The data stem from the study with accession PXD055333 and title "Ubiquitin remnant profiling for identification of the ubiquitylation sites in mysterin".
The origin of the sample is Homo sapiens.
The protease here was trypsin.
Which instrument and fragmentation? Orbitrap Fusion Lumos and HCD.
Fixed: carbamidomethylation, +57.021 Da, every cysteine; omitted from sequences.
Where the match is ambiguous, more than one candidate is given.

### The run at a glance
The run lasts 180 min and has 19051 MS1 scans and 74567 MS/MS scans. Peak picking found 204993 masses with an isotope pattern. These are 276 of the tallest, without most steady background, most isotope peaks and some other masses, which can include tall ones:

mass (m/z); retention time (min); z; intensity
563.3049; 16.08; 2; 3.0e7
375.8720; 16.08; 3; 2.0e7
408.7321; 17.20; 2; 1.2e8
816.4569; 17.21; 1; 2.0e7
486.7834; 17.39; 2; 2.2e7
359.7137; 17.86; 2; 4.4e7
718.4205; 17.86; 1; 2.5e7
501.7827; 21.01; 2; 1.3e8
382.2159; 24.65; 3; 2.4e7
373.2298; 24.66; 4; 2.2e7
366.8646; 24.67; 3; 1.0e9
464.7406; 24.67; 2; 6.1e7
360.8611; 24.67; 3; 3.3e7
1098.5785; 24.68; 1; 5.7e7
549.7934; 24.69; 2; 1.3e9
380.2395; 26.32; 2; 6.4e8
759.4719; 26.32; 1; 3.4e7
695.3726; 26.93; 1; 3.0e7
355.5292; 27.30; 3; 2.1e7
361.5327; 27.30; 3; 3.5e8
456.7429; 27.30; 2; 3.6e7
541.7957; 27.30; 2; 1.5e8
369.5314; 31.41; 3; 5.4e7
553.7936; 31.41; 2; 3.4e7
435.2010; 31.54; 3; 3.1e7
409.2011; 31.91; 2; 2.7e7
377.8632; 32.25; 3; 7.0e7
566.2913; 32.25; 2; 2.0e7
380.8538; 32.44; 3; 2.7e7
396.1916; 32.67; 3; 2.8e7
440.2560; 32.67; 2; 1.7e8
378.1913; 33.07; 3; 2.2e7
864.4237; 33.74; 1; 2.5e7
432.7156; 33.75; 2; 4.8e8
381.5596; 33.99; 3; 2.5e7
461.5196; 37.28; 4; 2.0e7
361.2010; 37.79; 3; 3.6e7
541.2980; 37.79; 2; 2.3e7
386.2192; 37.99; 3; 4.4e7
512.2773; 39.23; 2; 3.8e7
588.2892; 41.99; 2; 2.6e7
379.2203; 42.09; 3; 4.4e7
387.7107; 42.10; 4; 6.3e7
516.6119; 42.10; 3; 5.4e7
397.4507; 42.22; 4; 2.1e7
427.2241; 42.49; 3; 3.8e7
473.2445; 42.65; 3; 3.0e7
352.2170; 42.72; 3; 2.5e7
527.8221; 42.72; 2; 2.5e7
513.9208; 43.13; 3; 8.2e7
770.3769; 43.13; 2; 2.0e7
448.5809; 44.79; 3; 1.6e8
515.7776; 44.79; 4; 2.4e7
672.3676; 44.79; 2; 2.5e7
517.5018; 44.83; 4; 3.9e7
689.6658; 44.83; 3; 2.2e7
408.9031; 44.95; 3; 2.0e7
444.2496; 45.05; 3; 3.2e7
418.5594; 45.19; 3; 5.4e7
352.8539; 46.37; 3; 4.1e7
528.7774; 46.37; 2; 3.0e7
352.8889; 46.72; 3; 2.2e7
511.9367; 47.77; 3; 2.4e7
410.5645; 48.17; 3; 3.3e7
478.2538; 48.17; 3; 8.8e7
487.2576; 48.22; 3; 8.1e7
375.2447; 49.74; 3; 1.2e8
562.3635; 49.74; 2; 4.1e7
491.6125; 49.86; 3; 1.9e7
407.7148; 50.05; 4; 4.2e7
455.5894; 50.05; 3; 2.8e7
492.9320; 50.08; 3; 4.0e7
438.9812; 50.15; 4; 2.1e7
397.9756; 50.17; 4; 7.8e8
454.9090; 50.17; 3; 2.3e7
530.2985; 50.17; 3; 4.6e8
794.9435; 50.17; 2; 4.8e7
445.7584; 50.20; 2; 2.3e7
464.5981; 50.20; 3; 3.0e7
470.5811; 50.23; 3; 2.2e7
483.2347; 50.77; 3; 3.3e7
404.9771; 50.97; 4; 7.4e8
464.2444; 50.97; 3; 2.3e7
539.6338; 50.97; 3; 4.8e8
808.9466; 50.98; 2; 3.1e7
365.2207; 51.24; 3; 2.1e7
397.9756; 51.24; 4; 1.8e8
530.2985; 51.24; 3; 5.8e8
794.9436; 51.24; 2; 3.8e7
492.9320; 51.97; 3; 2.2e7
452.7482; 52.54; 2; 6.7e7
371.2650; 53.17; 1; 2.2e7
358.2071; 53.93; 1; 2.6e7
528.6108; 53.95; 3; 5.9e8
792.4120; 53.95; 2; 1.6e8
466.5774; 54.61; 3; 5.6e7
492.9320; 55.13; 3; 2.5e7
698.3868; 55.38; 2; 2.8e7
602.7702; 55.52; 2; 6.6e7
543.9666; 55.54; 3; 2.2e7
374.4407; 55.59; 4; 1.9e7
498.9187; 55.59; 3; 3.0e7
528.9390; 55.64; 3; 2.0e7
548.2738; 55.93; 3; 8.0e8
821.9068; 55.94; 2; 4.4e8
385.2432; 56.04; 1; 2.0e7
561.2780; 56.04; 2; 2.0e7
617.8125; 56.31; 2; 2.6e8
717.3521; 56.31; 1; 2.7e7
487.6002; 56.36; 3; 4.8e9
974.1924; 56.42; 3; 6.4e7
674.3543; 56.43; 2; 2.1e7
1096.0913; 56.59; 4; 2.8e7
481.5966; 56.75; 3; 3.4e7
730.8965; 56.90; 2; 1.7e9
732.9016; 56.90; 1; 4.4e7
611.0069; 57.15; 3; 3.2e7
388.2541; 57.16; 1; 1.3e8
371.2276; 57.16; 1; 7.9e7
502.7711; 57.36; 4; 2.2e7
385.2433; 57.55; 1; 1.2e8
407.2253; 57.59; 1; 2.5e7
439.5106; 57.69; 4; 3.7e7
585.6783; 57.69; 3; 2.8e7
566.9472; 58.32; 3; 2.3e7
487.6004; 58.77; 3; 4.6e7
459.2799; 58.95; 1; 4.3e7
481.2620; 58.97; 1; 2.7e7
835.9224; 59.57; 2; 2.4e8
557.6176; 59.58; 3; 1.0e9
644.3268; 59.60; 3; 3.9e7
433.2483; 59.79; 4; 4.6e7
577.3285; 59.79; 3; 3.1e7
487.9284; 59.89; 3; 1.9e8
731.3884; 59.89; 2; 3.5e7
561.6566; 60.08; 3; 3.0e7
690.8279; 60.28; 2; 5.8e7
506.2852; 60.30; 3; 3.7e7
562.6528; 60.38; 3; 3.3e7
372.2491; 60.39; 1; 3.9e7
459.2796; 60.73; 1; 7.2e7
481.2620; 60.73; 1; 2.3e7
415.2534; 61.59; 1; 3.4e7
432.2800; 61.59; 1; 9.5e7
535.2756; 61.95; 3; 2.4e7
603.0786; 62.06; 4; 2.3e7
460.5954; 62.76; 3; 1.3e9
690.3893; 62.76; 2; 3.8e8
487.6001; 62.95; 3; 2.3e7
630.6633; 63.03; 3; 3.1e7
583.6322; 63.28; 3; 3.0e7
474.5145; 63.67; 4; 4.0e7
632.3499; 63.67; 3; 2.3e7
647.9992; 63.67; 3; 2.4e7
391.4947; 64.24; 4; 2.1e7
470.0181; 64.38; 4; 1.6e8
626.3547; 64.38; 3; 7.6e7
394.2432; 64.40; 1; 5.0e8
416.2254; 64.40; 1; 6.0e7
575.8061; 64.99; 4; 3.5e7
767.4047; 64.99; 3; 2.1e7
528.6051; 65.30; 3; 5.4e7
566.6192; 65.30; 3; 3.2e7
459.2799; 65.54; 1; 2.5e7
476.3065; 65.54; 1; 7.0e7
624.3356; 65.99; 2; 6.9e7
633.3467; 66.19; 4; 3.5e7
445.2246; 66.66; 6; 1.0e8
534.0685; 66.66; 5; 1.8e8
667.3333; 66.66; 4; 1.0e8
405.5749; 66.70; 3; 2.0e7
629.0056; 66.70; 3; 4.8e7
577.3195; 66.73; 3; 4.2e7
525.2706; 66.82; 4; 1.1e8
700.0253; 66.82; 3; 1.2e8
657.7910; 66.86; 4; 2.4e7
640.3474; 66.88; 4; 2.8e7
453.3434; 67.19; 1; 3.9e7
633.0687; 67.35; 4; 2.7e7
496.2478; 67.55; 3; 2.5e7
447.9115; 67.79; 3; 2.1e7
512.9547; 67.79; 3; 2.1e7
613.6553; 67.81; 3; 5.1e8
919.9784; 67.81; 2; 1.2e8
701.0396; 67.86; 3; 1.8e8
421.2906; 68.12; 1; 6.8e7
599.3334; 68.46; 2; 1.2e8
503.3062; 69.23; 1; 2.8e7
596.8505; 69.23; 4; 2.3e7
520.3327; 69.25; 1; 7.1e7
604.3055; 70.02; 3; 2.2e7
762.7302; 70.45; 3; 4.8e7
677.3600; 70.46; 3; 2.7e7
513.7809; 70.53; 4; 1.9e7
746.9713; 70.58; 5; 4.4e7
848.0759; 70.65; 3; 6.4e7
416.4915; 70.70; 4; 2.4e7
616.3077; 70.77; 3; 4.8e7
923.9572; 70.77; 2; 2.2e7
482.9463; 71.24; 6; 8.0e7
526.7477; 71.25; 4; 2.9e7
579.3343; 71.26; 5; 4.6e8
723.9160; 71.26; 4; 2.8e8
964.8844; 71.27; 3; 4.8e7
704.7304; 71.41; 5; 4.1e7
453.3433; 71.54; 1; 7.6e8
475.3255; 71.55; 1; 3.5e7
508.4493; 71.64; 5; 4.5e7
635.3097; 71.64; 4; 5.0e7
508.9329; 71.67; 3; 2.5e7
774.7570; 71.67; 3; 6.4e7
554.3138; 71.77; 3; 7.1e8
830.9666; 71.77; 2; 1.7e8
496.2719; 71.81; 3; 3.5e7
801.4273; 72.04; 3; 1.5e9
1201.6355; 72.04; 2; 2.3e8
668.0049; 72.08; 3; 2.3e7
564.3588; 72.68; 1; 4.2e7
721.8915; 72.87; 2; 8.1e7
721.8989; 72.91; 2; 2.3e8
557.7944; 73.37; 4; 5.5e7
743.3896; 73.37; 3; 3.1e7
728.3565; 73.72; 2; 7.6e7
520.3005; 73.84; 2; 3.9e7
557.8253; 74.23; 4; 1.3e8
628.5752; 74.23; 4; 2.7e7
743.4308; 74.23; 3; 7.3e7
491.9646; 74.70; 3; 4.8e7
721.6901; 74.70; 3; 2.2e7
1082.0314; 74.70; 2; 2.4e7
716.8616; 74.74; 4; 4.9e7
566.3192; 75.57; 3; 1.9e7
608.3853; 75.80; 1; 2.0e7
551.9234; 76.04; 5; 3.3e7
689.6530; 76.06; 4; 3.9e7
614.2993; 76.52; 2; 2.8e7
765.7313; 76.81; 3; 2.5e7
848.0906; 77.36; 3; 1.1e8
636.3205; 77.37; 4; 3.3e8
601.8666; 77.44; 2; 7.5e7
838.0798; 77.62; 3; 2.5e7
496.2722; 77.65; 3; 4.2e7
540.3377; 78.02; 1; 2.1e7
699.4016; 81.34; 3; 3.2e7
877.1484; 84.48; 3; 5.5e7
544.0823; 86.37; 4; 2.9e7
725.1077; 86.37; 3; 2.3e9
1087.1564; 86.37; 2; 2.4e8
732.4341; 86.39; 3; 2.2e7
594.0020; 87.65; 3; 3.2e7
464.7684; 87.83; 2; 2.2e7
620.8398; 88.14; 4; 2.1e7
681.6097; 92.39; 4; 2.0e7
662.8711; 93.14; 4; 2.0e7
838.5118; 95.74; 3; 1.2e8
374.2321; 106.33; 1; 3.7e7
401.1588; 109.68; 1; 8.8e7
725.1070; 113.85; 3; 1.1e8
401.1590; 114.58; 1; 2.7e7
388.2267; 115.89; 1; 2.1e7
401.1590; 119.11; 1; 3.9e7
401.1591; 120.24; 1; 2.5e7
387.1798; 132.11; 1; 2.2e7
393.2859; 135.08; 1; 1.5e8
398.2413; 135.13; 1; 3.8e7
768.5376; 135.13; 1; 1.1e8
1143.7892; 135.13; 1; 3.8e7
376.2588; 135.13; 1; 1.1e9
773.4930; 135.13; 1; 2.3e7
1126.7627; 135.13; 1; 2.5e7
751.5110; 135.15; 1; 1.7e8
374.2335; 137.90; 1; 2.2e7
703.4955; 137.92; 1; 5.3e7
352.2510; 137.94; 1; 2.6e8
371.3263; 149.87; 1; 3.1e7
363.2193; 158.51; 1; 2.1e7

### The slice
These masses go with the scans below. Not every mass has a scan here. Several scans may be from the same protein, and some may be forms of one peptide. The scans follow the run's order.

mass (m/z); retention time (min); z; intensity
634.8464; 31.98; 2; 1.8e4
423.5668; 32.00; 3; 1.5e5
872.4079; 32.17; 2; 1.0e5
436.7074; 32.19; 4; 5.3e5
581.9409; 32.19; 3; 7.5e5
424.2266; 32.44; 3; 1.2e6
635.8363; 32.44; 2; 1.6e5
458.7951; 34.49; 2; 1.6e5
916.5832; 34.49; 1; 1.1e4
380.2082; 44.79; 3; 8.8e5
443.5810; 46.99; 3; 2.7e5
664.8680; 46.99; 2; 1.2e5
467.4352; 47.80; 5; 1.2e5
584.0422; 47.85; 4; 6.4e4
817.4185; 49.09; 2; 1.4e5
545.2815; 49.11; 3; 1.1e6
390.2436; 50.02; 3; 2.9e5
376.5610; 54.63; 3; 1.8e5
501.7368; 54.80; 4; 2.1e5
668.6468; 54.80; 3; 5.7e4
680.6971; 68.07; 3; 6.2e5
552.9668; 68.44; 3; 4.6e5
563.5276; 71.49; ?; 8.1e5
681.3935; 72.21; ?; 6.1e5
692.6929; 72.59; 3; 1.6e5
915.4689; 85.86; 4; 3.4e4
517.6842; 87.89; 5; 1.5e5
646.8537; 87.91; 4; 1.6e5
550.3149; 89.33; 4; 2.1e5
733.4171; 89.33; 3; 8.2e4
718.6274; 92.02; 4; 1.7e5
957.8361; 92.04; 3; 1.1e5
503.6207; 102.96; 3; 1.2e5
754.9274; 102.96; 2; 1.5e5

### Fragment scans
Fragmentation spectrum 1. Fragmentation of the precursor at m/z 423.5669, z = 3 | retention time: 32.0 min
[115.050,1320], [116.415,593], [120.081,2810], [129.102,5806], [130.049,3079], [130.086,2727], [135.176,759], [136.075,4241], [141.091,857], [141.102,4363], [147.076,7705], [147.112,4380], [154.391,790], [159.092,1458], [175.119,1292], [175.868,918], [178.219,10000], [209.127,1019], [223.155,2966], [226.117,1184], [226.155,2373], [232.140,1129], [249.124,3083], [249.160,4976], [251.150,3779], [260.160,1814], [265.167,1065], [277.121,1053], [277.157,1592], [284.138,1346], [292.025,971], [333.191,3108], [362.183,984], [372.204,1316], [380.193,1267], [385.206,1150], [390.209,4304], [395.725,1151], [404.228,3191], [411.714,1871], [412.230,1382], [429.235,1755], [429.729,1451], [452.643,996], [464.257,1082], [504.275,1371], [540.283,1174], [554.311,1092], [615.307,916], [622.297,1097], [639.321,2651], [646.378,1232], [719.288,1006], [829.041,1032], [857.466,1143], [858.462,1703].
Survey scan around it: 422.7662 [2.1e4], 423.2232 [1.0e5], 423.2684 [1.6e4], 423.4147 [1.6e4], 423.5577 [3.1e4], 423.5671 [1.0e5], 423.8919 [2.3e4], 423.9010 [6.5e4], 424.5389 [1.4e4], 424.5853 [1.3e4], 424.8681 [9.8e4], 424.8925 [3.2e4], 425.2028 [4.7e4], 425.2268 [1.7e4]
Candidate: KPWPQK[GG]GTGR - 99%
What each peak is:
m/z 159.092: immonium W
m/z 175.119: y1+
m/z 209.127: b2-NH3+
m/z 226.155: b2+
m/z 232.140: y2+
m/z 333.191: y3+
m/z 372.204: y4-H2O+
m/z 390.209: y4+
m/z 412.230: b3+
m/z 429.235: y7++
m/z 857.466: y7+

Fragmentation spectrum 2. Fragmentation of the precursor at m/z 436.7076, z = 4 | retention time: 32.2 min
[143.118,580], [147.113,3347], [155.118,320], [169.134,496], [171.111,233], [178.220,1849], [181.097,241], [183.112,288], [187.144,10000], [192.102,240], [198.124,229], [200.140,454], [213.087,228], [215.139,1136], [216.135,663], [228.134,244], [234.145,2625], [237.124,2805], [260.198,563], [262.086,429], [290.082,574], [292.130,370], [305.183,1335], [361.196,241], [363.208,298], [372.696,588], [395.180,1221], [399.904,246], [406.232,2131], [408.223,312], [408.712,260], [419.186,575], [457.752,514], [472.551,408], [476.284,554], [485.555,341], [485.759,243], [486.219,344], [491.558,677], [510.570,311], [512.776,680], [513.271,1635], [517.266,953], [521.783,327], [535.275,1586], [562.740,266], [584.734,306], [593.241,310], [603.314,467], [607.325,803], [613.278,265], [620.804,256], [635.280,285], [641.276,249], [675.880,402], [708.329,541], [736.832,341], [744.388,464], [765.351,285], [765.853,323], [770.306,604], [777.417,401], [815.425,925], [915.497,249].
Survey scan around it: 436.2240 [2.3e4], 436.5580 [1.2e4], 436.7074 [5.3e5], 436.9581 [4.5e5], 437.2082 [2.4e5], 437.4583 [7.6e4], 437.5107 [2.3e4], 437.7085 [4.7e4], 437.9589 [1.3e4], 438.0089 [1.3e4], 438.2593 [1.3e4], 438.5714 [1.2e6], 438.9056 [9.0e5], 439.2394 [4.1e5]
Candidate: LTCERCSRNFCIK - 90%
What each peak is:
m/z 147.113: y1+
m/z 187.144: a2+
m/z 215.139: b2+
m/z 260.198: y2+
m/z 510.570: y11+++
m/z 620.804: y9++
m/z 765.351: y11++
m/z 765.853: y11++ isotope

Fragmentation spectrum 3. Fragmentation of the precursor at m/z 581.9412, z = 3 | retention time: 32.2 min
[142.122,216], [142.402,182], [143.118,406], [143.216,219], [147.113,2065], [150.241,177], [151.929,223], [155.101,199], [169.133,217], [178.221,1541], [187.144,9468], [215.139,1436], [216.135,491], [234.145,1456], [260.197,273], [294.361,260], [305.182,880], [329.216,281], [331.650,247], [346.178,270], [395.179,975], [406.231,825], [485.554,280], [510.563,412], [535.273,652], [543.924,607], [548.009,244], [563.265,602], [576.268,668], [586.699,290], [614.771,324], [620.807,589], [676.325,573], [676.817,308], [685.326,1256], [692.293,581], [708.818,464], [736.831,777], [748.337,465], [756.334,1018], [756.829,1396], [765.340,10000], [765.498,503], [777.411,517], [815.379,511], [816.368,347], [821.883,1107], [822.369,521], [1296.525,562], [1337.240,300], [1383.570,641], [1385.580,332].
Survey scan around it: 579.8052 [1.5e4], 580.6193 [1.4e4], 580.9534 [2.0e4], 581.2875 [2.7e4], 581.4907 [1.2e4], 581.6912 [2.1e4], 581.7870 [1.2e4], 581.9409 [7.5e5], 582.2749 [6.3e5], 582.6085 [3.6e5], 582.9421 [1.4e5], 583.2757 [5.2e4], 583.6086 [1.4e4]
Same neutral mass as scan 2, in a different charge state and at about the same time. The peaks in common include scan 2's b2+, y1+, y2+, y9++, y11++ and y11+++.
Candidate: LTCERCSRNFCIK - 90%
What each peak is:
m/z 147.113: y1+
m/z 187.144: a2+
m/z 215.139: b2+
m/z 260.197: y2+
m/z 510.563: y11+++
m/z 576.268: precursor-NH3+++
m/z 620.807: y9++
m/z 676.325: y10-H2O++
m/z 676.817: y10-NH3++
m/z 685.326: y10++
m/z 756.334: y11-H2O++
m/z 756.829: y11-NH3++
m/z 765.340: y11++

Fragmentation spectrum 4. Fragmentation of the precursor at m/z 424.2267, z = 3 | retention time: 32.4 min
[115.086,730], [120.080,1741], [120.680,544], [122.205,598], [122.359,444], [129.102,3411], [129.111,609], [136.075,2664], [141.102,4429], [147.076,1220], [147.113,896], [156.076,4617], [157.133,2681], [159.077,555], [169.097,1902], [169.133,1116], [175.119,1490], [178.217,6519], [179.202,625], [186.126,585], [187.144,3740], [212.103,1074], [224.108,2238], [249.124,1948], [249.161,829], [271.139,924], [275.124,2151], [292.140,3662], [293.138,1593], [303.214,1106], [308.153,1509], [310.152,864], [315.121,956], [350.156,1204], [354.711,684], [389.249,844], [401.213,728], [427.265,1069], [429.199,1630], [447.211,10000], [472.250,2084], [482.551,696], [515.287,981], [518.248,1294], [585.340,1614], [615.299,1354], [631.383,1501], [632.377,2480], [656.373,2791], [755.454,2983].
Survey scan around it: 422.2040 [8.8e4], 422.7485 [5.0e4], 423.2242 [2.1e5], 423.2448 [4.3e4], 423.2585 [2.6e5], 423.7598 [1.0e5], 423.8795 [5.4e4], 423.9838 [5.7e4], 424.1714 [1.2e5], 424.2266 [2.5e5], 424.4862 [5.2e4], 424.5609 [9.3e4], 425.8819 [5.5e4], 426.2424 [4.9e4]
Candidate: ALK[GG]ASAPAPGHH - 99%
What each peak is:
m/z 156.076: y1+
m/z 157.133: a2+
m/z 224.108: y4++
m/z 275.124: y2-H2O+
m/z 292.140: internal-PGH
m/z 293.138: y2+
m/z 308.153: y6++
m/z 350.156: y3+
m/z 401.213: internal-K[GG]AS
m/z 427.265: b3+
m/z 429.199: y4-H2O+
m/z 447.211: y4+
m/z 472.250: internal-K[GG]ASA
m/z 518.248: y5+
m/z 585.340: b5+
m/z 615.299: y6+
m/z 656.373: b6+

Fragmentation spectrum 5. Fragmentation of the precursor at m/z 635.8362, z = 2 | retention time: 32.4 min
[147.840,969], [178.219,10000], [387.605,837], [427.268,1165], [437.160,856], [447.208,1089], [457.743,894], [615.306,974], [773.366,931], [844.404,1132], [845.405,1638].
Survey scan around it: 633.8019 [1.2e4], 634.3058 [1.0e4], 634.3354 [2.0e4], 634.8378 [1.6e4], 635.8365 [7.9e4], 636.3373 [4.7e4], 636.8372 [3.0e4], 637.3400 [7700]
Same neutral mass as scan 4, in a different charge state and at about the same time. The peaks in common include scan 4's b3+, y4+ and y6+.
Candidate: ALK[GG]ASAPAPGHH - 90%
What each peak is:
m/z 427.268: b3+
m/z 447.208: y4+
m/z 615.306: y6+
m/z 773.366: y8+
m/z 844.404: y9+

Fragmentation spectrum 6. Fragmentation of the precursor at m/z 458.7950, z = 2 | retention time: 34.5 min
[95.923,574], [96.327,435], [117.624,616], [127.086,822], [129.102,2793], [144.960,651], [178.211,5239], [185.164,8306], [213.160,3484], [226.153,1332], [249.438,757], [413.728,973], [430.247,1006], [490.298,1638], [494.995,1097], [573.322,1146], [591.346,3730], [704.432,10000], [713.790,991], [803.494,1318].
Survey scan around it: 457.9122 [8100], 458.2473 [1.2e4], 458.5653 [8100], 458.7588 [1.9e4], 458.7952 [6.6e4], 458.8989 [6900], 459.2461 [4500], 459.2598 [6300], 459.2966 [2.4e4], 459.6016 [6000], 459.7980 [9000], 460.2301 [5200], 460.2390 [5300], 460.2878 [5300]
Candidate: IVLTK[GG]TK - 95%
What each peak is:
m/z 129.102: y1-H2O+
m/z 185.164: a2+
m/z 213.160: b2+
m/z 490.298: y3+
m/z 591.346: y4+
m/z 704.432: y5+
m/z 803.494: y6+

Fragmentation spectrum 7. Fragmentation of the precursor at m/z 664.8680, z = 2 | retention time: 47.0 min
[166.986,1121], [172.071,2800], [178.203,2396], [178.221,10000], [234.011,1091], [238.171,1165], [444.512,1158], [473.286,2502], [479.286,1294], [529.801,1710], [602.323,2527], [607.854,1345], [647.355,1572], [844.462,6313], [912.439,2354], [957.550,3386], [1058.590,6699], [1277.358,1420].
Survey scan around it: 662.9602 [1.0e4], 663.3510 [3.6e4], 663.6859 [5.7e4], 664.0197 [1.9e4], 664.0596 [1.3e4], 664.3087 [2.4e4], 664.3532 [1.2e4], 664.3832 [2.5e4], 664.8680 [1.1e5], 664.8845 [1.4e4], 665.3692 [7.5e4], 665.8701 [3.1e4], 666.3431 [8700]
Candidate: GNVTLK[GG]ELNAR - 99%
What each peak is:
m/z 172.071: b2+
m/z 473.286: y4+
m/z 479.286: y7++
m/z 529.801: y8++
m/z 602.323: y5+
m/z 844.462: y6+
m/z 957.550: y7+
m/z 1058.590: y8+

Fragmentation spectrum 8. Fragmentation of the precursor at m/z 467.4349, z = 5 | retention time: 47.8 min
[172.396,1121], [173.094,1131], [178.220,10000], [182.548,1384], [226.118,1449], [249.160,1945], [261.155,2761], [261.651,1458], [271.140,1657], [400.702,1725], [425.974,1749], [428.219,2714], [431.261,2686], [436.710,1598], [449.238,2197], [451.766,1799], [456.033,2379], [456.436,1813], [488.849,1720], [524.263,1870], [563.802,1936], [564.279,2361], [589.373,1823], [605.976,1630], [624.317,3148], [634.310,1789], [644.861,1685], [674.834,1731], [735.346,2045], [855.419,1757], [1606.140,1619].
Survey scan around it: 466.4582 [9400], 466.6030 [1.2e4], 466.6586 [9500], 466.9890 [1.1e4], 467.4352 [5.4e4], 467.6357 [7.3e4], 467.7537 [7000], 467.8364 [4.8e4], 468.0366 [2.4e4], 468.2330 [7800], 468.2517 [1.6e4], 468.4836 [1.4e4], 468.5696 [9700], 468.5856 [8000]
Candidate: FK[GG]MDVHITPGTHASEHAVNK - 90%
What each peak is:
m/z 261.155: y2+
m/z 428.219: y8++
m/z 431.261: y4+
m/z 436.710: b6++
m/z 624.317: y12++
m/z 674.834: y13++
m/z 735.346: b5+
m/z 855.419: y8+

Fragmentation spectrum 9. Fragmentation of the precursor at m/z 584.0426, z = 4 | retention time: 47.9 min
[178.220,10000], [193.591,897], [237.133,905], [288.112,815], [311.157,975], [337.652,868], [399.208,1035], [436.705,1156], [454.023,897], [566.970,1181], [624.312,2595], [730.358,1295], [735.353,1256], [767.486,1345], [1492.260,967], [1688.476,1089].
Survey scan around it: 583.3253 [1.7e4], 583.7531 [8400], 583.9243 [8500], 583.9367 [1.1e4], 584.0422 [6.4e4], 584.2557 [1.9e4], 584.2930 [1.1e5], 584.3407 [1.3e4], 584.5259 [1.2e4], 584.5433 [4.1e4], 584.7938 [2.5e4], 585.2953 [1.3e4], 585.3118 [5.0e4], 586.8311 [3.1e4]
Same neutral mass as scan 8, in a different charge state and at about the same time. Recurring here: that scan's b5+, b6++ and y12++.
Candidate: FK[GG]MDVHITPGTHASEHAVNK - 60%
What each peak is:
m/z 436.705: b6++
m/z 624.312: y12++
m/z 735.353: b5+

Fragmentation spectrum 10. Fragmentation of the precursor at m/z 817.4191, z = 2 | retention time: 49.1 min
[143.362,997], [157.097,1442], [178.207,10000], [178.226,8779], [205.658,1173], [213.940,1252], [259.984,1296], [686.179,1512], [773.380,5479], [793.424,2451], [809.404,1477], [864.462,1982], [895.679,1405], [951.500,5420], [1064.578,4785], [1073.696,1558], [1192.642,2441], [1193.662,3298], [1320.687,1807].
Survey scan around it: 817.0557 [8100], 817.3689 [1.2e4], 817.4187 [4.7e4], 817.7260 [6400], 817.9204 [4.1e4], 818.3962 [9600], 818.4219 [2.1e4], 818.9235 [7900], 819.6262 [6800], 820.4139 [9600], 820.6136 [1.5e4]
Candidate: SPEQQLSATQK[GG]FR - 99%
What each peak is:
m/z 157.097: a2+
m/z 793.424: y5+
m/z 864.462: y6+
m/z 951.500: y7+
m/z 1064.578: y8+
m/z 1192.642: y9+
m/z 1320.687: y10+

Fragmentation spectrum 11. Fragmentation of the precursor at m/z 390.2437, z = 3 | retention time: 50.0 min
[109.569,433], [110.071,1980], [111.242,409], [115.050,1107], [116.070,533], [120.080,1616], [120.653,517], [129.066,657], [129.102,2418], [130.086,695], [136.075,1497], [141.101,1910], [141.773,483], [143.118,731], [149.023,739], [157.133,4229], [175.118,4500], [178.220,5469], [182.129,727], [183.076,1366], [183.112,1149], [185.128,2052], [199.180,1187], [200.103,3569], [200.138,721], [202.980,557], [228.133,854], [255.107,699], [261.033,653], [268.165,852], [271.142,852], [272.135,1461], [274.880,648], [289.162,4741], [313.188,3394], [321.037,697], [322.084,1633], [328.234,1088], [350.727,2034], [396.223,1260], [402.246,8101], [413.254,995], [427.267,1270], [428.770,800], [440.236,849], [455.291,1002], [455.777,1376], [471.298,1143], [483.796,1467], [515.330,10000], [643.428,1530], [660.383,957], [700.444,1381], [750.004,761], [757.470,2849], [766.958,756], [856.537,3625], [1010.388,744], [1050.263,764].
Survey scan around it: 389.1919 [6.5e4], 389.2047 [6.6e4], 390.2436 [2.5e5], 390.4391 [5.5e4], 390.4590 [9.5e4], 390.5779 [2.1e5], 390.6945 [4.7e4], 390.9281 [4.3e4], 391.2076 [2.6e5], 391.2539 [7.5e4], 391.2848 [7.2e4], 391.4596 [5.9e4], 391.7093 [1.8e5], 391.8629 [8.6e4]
Candidate: LAQVK[GG]LLNR - 99%
What each peak is:
m/z 157.133: a2+
m/z 175.118: y1+
m/z 185.128: b2+
m/z 200.103: internal-AQ
m/z 200.138: internal-QV-CO
m/z 228.133: internal-QV
m/z 272.135: y2-NH3+
m/z 289.162: y2+
m/z 313.188: b3+
m/z 402.246: y3+
m/z 428.770: y6++
m/z 515.330: y4+
m/z 757.470: y5+
m/z 856.537: y6+

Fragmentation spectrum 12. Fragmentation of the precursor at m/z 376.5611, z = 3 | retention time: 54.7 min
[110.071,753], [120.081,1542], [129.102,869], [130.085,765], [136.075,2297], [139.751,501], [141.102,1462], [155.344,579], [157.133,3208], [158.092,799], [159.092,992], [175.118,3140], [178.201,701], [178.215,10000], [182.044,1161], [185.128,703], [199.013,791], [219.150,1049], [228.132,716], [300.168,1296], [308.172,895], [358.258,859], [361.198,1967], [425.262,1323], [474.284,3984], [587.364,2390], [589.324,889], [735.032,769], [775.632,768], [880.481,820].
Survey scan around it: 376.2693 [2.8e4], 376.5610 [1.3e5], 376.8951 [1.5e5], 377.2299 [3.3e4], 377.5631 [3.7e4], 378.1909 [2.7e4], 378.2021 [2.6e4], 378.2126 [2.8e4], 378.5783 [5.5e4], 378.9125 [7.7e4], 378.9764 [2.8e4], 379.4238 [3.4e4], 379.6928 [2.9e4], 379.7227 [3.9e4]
Candidate: AINK[GG]ILWR - 99%
What each peak is:
m/z 157.133: a2+
m/z 158.092: y1-NH3+
m/z 159.092: immonium W
m/z 175.118: y1+
m/z 185.128: b2+
m/z 361.198: y2+
m/z 474.284: y3+
m/z 587.364: y4+

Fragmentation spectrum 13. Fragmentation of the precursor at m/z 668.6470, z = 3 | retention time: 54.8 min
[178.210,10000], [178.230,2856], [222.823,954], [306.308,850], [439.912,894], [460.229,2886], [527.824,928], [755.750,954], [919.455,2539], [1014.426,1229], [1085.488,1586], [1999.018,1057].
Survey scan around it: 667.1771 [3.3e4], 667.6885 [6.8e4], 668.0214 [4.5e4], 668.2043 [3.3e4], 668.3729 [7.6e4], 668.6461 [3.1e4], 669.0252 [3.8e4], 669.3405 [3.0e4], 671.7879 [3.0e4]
Candidate: MGLGHEQGFGAPCLK[GG]CK - 55%; or MGLGHEQGFGAPCLKCK[GG] - 5%
These differ only in where the modification sits.
What each peak is for the first candidate:
m/z 460.229: y6++
m/z 919.455: y6+
m/z 1014.426: b10+
m/z 1085.488: b11+

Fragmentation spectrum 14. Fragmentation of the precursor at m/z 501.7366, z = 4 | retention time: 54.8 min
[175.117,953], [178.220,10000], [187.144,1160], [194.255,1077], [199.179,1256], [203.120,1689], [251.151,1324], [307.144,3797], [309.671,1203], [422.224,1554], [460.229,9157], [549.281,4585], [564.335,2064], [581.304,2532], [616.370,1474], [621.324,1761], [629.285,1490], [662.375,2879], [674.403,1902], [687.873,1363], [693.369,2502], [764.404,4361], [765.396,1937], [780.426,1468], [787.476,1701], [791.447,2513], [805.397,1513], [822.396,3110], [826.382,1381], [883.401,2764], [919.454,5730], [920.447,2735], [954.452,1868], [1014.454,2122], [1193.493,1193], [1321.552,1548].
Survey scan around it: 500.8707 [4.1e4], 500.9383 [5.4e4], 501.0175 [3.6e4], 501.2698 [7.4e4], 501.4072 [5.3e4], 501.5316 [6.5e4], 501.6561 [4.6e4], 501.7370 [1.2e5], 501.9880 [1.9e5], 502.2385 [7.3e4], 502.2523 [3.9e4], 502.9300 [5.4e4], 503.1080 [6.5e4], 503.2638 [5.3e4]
Candidate: MGLGHEQGFGAPCLK[GG]CK - 90%
What each peak is:
m/z 307.144: y2+
m/z 460.229: y6++
m/z 549.281: y3+
m/z 822.396: y5+
m/z 919.454: y6+
m/z 1014.454: b10+

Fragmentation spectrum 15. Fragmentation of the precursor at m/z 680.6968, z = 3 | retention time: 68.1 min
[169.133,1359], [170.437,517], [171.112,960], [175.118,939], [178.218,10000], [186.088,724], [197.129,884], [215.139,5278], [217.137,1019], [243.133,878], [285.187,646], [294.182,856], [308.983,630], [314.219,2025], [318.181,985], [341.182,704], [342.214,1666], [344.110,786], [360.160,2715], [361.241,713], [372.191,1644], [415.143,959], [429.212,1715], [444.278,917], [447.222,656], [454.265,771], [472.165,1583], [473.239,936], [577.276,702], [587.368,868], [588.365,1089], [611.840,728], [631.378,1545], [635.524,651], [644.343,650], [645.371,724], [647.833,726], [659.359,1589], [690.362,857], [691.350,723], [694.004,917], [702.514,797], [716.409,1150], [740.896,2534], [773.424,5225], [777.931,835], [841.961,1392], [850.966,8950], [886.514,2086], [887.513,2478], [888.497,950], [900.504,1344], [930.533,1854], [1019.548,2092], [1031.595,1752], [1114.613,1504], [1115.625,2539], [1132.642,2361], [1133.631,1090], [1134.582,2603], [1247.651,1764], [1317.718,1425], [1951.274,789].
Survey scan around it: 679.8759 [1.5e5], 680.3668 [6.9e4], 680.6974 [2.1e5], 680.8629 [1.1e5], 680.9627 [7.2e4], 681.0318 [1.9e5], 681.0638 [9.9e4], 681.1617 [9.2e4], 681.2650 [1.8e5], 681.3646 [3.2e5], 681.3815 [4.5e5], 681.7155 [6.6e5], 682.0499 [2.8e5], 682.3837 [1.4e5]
Candidate: EIFGLYGQTTGK[GG]GNVTLK - 98%
What each peak is:
m/z 215.139: a2+
m/z 243.133: b2+
m/z 318.181: internal-IFG
m/z 361.241: y3+
m/z 372.191: b3-H2O+
m/z 429.212: b4-H2O+
m/z 447.222: b4+
m/z 631.378: y6+
m/z 659.359: y12++
m/z 740.896: y13++
m/z 930.533: y8+
m/z 1031.595: y9+
m/z 1114.613: y10-H2O+
m/z 1115.625: y10-NH3+
m/z 1132.642: y10+
m/z 1317.718: y12+

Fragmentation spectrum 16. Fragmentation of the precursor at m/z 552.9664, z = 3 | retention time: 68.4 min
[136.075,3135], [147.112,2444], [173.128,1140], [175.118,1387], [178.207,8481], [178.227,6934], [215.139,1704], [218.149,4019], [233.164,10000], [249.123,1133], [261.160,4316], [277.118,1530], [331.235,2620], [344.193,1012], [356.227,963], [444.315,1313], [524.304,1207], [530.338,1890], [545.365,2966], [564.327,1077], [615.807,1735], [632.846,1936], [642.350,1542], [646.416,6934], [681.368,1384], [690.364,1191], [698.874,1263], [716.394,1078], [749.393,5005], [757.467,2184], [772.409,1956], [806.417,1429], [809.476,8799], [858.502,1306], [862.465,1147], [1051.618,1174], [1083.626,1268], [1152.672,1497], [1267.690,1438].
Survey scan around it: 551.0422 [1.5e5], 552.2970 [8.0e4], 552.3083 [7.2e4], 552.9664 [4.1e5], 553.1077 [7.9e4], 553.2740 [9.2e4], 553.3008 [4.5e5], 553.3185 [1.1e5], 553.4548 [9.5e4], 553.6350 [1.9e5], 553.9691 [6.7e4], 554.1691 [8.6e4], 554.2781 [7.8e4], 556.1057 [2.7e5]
Candidate: LFEDTK[GG]YTTLIAK - 99%
What each peak is:
m/z 136.075: immonium Y
m/z 147.112: y1+
m/z 215.139: internal-TL
m/z 218.149: y2+
m/z 233.164: a2+
m/z 249.123: internal-FE-CO
m/z 261.160: b2+
m/z 277.118: internal-FE
m/z 331.235: y3+
m/z 344.193: internal-TK[GG]
m/z 444.315: y4+
m/z 545.365: y5+
m/z 646.416: y6+
m/z 690.364: y11-NH3++
m/z 698.874: y11++
m/z 772.409: y12++
m/z 809.476: y7+
m/z 1051.618: y8+
m/z 1152.672: y9+
m/z 1267.690: y10+

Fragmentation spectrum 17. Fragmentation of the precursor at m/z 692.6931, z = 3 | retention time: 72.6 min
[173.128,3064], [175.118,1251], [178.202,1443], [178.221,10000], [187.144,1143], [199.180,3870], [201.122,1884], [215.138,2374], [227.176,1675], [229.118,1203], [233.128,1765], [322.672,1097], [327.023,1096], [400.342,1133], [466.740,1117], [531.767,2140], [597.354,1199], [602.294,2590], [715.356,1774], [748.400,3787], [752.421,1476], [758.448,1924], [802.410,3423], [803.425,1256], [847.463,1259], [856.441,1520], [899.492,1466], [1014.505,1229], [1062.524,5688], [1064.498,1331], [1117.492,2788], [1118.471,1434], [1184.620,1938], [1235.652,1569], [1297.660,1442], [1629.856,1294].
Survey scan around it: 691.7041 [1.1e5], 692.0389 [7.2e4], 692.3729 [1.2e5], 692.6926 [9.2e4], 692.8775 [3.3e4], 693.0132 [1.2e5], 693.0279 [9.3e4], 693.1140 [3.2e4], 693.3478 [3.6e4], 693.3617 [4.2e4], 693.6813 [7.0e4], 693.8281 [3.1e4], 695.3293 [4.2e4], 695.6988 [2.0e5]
Candidate: LITK[GG]DLSEPYSIYTYR - 90%
What each peak is:
m/z 175.118: y1+
m/z 199.180: a2+
m/z 227.176: b2+
m/z 531.767: y8++
m/z 602.294: y4+
m/z 802.410: y6+
m/z 1062.524: y8+

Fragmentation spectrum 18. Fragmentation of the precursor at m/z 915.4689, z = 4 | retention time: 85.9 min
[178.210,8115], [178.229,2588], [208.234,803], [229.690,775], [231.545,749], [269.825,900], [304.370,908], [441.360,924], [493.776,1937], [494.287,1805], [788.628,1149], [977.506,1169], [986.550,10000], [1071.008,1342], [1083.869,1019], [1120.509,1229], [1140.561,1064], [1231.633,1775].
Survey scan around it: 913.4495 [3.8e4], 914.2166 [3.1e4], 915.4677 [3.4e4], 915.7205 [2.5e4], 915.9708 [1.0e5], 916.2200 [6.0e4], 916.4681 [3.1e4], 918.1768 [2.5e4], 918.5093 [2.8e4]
Candidate: VGLSYIYNTVQQHK[GG]PEQGSLANMPNLDSVTLK - 60%
What each peak is:
m/z 493.776: y9++
m/z 977.506: b16-H2O++
m/z 986.550: y9+
m/z 1231.633: y11+

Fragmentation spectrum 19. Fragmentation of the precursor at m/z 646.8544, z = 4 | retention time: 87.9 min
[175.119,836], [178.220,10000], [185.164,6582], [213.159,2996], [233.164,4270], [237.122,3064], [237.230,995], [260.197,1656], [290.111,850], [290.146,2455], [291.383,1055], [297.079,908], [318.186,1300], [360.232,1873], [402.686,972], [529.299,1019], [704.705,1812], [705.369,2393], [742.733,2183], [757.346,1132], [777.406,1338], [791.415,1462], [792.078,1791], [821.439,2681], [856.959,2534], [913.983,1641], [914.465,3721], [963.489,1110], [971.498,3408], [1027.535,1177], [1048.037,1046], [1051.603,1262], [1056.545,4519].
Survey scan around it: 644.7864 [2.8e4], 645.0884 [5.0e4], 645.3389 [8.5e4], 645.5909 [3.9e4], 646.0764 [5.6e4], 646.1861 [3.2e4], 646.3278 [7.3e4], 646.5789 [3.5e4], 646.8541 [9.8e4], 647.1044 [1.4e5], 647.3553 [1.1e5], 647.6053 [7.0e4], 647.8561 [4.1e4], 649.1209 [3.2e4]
Candidate: LVFLGLDNAGK[GG]TTLLHMLKDDR - 99%
What each peak is:
m/z 175.119: y1+
m/z 185.164: a2+
m/z 213.159: b2+
m/z 290.146: y2+
m/z 360.232: b3+
m/z 704.705: y18+++
m/z 777.406: y6+
m/z 791.415: y20+++
m/z 821.439: y13++
m/z 856.959: y14++
m/z 913.983: y15++
m/z 914.465: y7+
m/z 971.498: y16++
m/z 1027.535: y8+
m/z 1048.037: y18-NH3++
m/z 1056.545: y18++

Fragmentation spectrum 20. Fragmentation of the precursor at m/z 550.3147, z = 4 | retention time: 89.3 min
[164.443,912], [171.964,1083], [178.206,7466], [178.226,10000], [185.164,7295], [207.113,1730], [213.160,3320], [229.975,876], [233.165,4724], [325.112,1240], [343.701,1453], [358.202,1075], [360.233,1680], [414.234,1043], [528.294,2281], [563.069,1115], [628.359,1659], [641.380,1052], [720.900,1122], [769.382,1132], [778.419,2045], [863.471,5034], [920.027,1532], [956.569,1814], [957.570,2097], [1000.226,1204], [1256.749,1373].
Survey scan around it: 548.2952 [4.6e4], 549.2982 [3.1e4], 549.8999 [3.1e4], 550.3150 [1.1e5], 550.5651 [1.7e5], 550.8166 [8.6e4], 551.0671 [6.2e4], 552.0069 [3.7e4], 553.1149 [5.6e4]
Compared with scan 19, the neutral mass is about 386.16 Da lighter. The peaks in common include that scan's b2+ and b3+. Shifted by that mass, divided by the ion's charge: that scan's y7+ to 528.294 (y4+ here), y8+ to 641.380 (y5+ here), y13++ to 628.359 (y10++ here), y15++ to 720.900 (y12++ here), y16++ to 778.419 (y13++ here).
Candidate: LVFLGLDNAGK[GG]TTLLHMLK - 99%
What each peak is:
m/z 185.164: a2+
m/z 213.160: b2+
m/z 360.233: b3+
m/z 528.294: y4+
m/z 628.359: y10++
m/z 641.380: y5+
m/z 720.900: y12++
m/z 778.419: y13++
m/z 863.471: y15++
m/z 920.027: y16++
m/z 956.569: y8+
m/z 957.570: y8+ isotope

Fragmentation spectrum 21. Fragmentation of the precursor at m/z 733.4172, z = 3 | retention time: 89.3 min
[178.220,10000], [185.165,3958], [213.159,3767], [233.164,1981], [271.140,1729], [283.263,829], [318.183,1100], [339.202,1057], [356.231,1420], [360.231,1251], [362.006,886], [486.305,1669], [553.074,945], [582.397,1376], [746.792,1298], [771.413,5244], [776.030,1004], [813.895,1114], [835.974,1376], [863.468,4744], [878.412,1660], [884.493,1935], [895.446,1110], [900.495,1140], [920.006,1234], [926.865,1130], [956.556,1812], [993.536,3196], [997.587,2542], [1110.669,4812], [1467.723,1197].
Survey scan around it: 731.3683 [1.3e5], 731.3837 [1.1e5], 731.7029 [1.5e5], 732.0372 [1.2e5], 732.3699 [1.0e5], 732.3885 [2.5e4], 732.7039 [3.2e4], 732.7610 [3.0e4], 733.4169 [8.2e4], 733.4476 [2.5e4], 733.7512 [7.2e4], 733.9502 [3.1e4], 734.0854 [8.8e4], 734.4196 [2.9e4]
The same neutral mass as scan 20, at another charge and at about the same time. Recurring here: that scan's b2+, b3+, y8+, y15++ and y16++.
Candidate: LVFLGLDNAGK[GG]TTLLHMLK - 90%
What each peak is:
m/z 185.165: a2+
m/z 213.159: b2+
m/z 360.231: b3+
m/z 835.974: b15++
m/z 863.468: y15++
m/z 920.006: y16++
m/z 956.556: y8+
m/z 993.536: y17++

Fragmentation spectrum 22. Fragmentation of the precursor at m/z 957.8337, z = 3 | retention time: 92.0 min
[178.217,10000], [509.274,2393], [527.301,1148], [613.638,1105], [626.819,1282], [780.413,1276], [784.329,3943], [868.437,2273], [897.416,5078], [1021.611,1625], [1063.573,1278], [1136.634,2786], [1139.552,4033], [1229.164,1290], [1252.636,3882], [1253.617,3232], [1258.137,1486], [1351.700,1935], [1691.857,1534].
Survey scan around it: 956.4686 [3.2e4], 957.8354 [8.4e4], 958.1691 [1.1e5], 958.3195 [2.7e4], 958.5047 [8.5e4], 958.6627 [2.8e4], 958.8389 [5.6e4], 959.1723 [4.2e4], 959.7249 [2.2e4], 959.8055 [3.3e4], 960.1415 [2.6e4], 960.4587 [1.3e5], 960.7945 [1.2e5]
Candidate: DIKPQNLLVDPDTAVLK[GG]LCDFGSAK - 90%
What each peak is:
m/z 509.274: y5+
m/z 626.819: y10++
m/z 784.329: y7+
m/z 868.437: y15++
m/z 897.416: y8+
m/z 1021.611: b9+
m/z 1136.634: b10+
m/z 1139.552: y9+
m/z 1252.636: y10+
m/z 1258.137: y22++
m/z 1351.700: y11+

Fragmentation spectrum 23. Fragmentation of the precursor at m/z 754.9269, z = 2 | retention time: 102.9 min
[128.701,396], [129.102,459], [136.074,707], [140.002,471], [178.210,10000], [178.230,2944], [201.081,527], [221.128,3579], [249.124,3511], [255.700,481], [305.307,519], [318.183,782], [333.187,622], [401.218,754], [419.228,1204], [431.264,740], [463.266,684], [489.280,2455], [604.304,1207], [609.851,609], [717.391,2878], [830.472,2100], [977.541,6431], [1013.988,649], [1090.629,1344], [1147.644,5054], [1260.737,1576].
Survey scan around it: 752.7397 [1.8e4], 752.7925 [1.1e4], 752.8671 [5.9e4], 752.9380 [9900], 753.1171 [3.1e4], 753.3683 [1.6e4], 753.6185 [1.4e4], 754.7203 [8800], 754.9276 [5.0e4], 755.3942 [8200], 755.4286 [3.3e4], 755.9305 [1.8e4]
Candidate: TFIGIFLIDGVTGR - 99%
What each peak is:
m/z 221.128: a2+
m/z 249.124: b2+
m/z 318.183: internal-FIG
m/z 333.187: y3+
m/z 401.218: b4-H2O+
m/z 419.228: b4+
m/z 431.264: internal-FIGI
m/z 489.280: y5+
m/z 604.304: y6+
m/z 717.391: y7+
m/z 830.472: y8+
m/z 977.541: y9+
m/z 1090.629: y10+
m/z 1147.644: y11+
m/z 1260.737: y12+

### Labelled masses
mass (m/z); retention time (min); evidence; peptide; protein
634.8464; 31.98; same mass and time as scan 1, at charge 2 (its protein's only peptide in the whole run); KPWPQK[GG]GTGR; MRPL4 (rests on one peptide)
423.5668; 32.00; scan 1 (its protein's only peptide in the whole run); KPWPQK[GG]GTGR; MRPL4 (rests on one peptide)
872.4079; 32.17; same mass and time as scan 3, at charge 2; LTCERCSRNFCIK; ZFAND2B
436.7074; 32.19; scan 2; LTCERCSRNFCIK; ZFAND2B
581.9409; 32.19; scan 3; LTCERCSRNFCIK; ZFAND2B
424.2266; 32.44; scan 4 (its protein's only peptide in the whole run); ALK[GG]ASAPAPGHH; ATP5MJ (rests on one peptide)
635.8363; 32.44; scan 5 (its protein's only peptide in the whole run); ALK[GG]ASAPAPGHH; ATP5MJ (rests on one peptide)
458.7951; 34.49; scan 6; IVLTK[GG]TK; NUDCD2
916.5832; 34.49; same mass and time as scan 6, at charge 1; IVLTK[GG]TK; NUDCD2
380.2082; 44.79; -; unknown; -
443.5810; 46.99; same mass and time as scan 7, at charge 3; GNVTLK[GG]ELNAR; SAR1A
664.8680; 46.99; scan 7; GNVTLK[GG]ELNAR; SAR1A
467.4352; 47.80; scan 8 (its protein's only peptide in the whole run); FK[GG]MDVHITPGTHASEHAVNK; CIAO2B (rests on one peptide)
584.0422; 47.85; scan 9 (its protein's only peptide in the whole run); FK[GG]MDVHITPGTHASEHAVNK (uncertain); CIAO2B, if the peptide is right (rests on one peptide)
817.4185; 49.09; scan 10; SPEQQLSATQK[GG]FR; KPNA1
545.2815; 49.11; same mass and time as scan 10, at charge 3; SPEQQLSATQK[GG]FR; KPNA1
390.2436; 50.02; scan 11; LAQVK[GG]LLNR; EMC1
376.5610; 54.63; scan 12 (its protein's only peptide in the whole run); AINK[GG]ILWR; LLGL1 (rests on one peptide)
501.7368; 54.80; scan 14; MGLGHEQGFGAPCLK[GG]CK; TES
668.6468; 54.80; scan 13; MGLGHEQGFGAPCLK[GG]CK (uncertain); TES, if the peptide is right
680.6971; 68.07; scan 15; EIFGLYGQTTGK[GG]GNVTLK; SAR1A
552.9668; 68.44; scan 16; LFEDTK[GG]YTTLIAK; TES
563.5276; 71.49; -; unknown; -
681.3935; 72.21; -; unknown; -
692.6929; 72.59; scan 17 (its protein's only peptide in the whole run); LITK[GG]DLSEPYSIYTYR; NAA30 (rests on one peptide)
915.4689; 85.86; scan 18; VGLSYIYNTVQQHK[GG]PEQGSLANMPNLDSVTLK (uncertain); COG6, if the peptide is right
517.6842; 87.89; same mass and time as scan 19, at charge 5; LVFLGLDNAGK[GG]TTLLHMLKDDR; SAR1A (or a close relative)
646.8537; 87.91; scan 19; LVFLGLDNAGK[GG]TTLLHMLKDDR; SAR1A (or a close relative)
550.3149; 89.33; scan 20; LVFLGLDNAGK[GG]TTLLHMLK; SAR1A (or a close relative)
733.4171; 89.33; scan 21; LVFLGLDNAGK[GG]TTLLHMLK; SAR1A (or a close relative)
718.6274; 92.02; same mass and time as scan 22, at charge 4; DIKPQNLLVDPDTAVLK[GG]LCDFGSAK; GSK3A
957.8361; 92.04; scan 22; DIKPQNLLVDPDTAVLK[GG]LCDFGSAK; GSK3A
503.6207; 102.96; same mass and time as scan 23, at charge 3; TFIGIFLIDGVTGR; EMC1
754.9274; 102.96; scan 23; TFIGIFLIDGVTGR; EMC1

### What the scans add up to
- Scans 7, 15, 19, 20 and 21: 4 peptides of Small COPII coat GTPase SAR1A (SAR1A, Q9NR31). These scans cover residues 28-49 and 149-171 of its 198 residues. 2 of the peptides could also come from a close relative.
- Scans 11 and 23: 2 peptides of ER membrane protein complex subunit 1 (EMC1, Q8N766). These scans cover residues 755-768 and 982-990 of its 993 residues.
- Scans 14 and 16: 2 peptides of Testin (TES, Q9UGI8). These scans cover residues 10-26 and 66-78 of its 421 residues. Scan 13 may belong here too.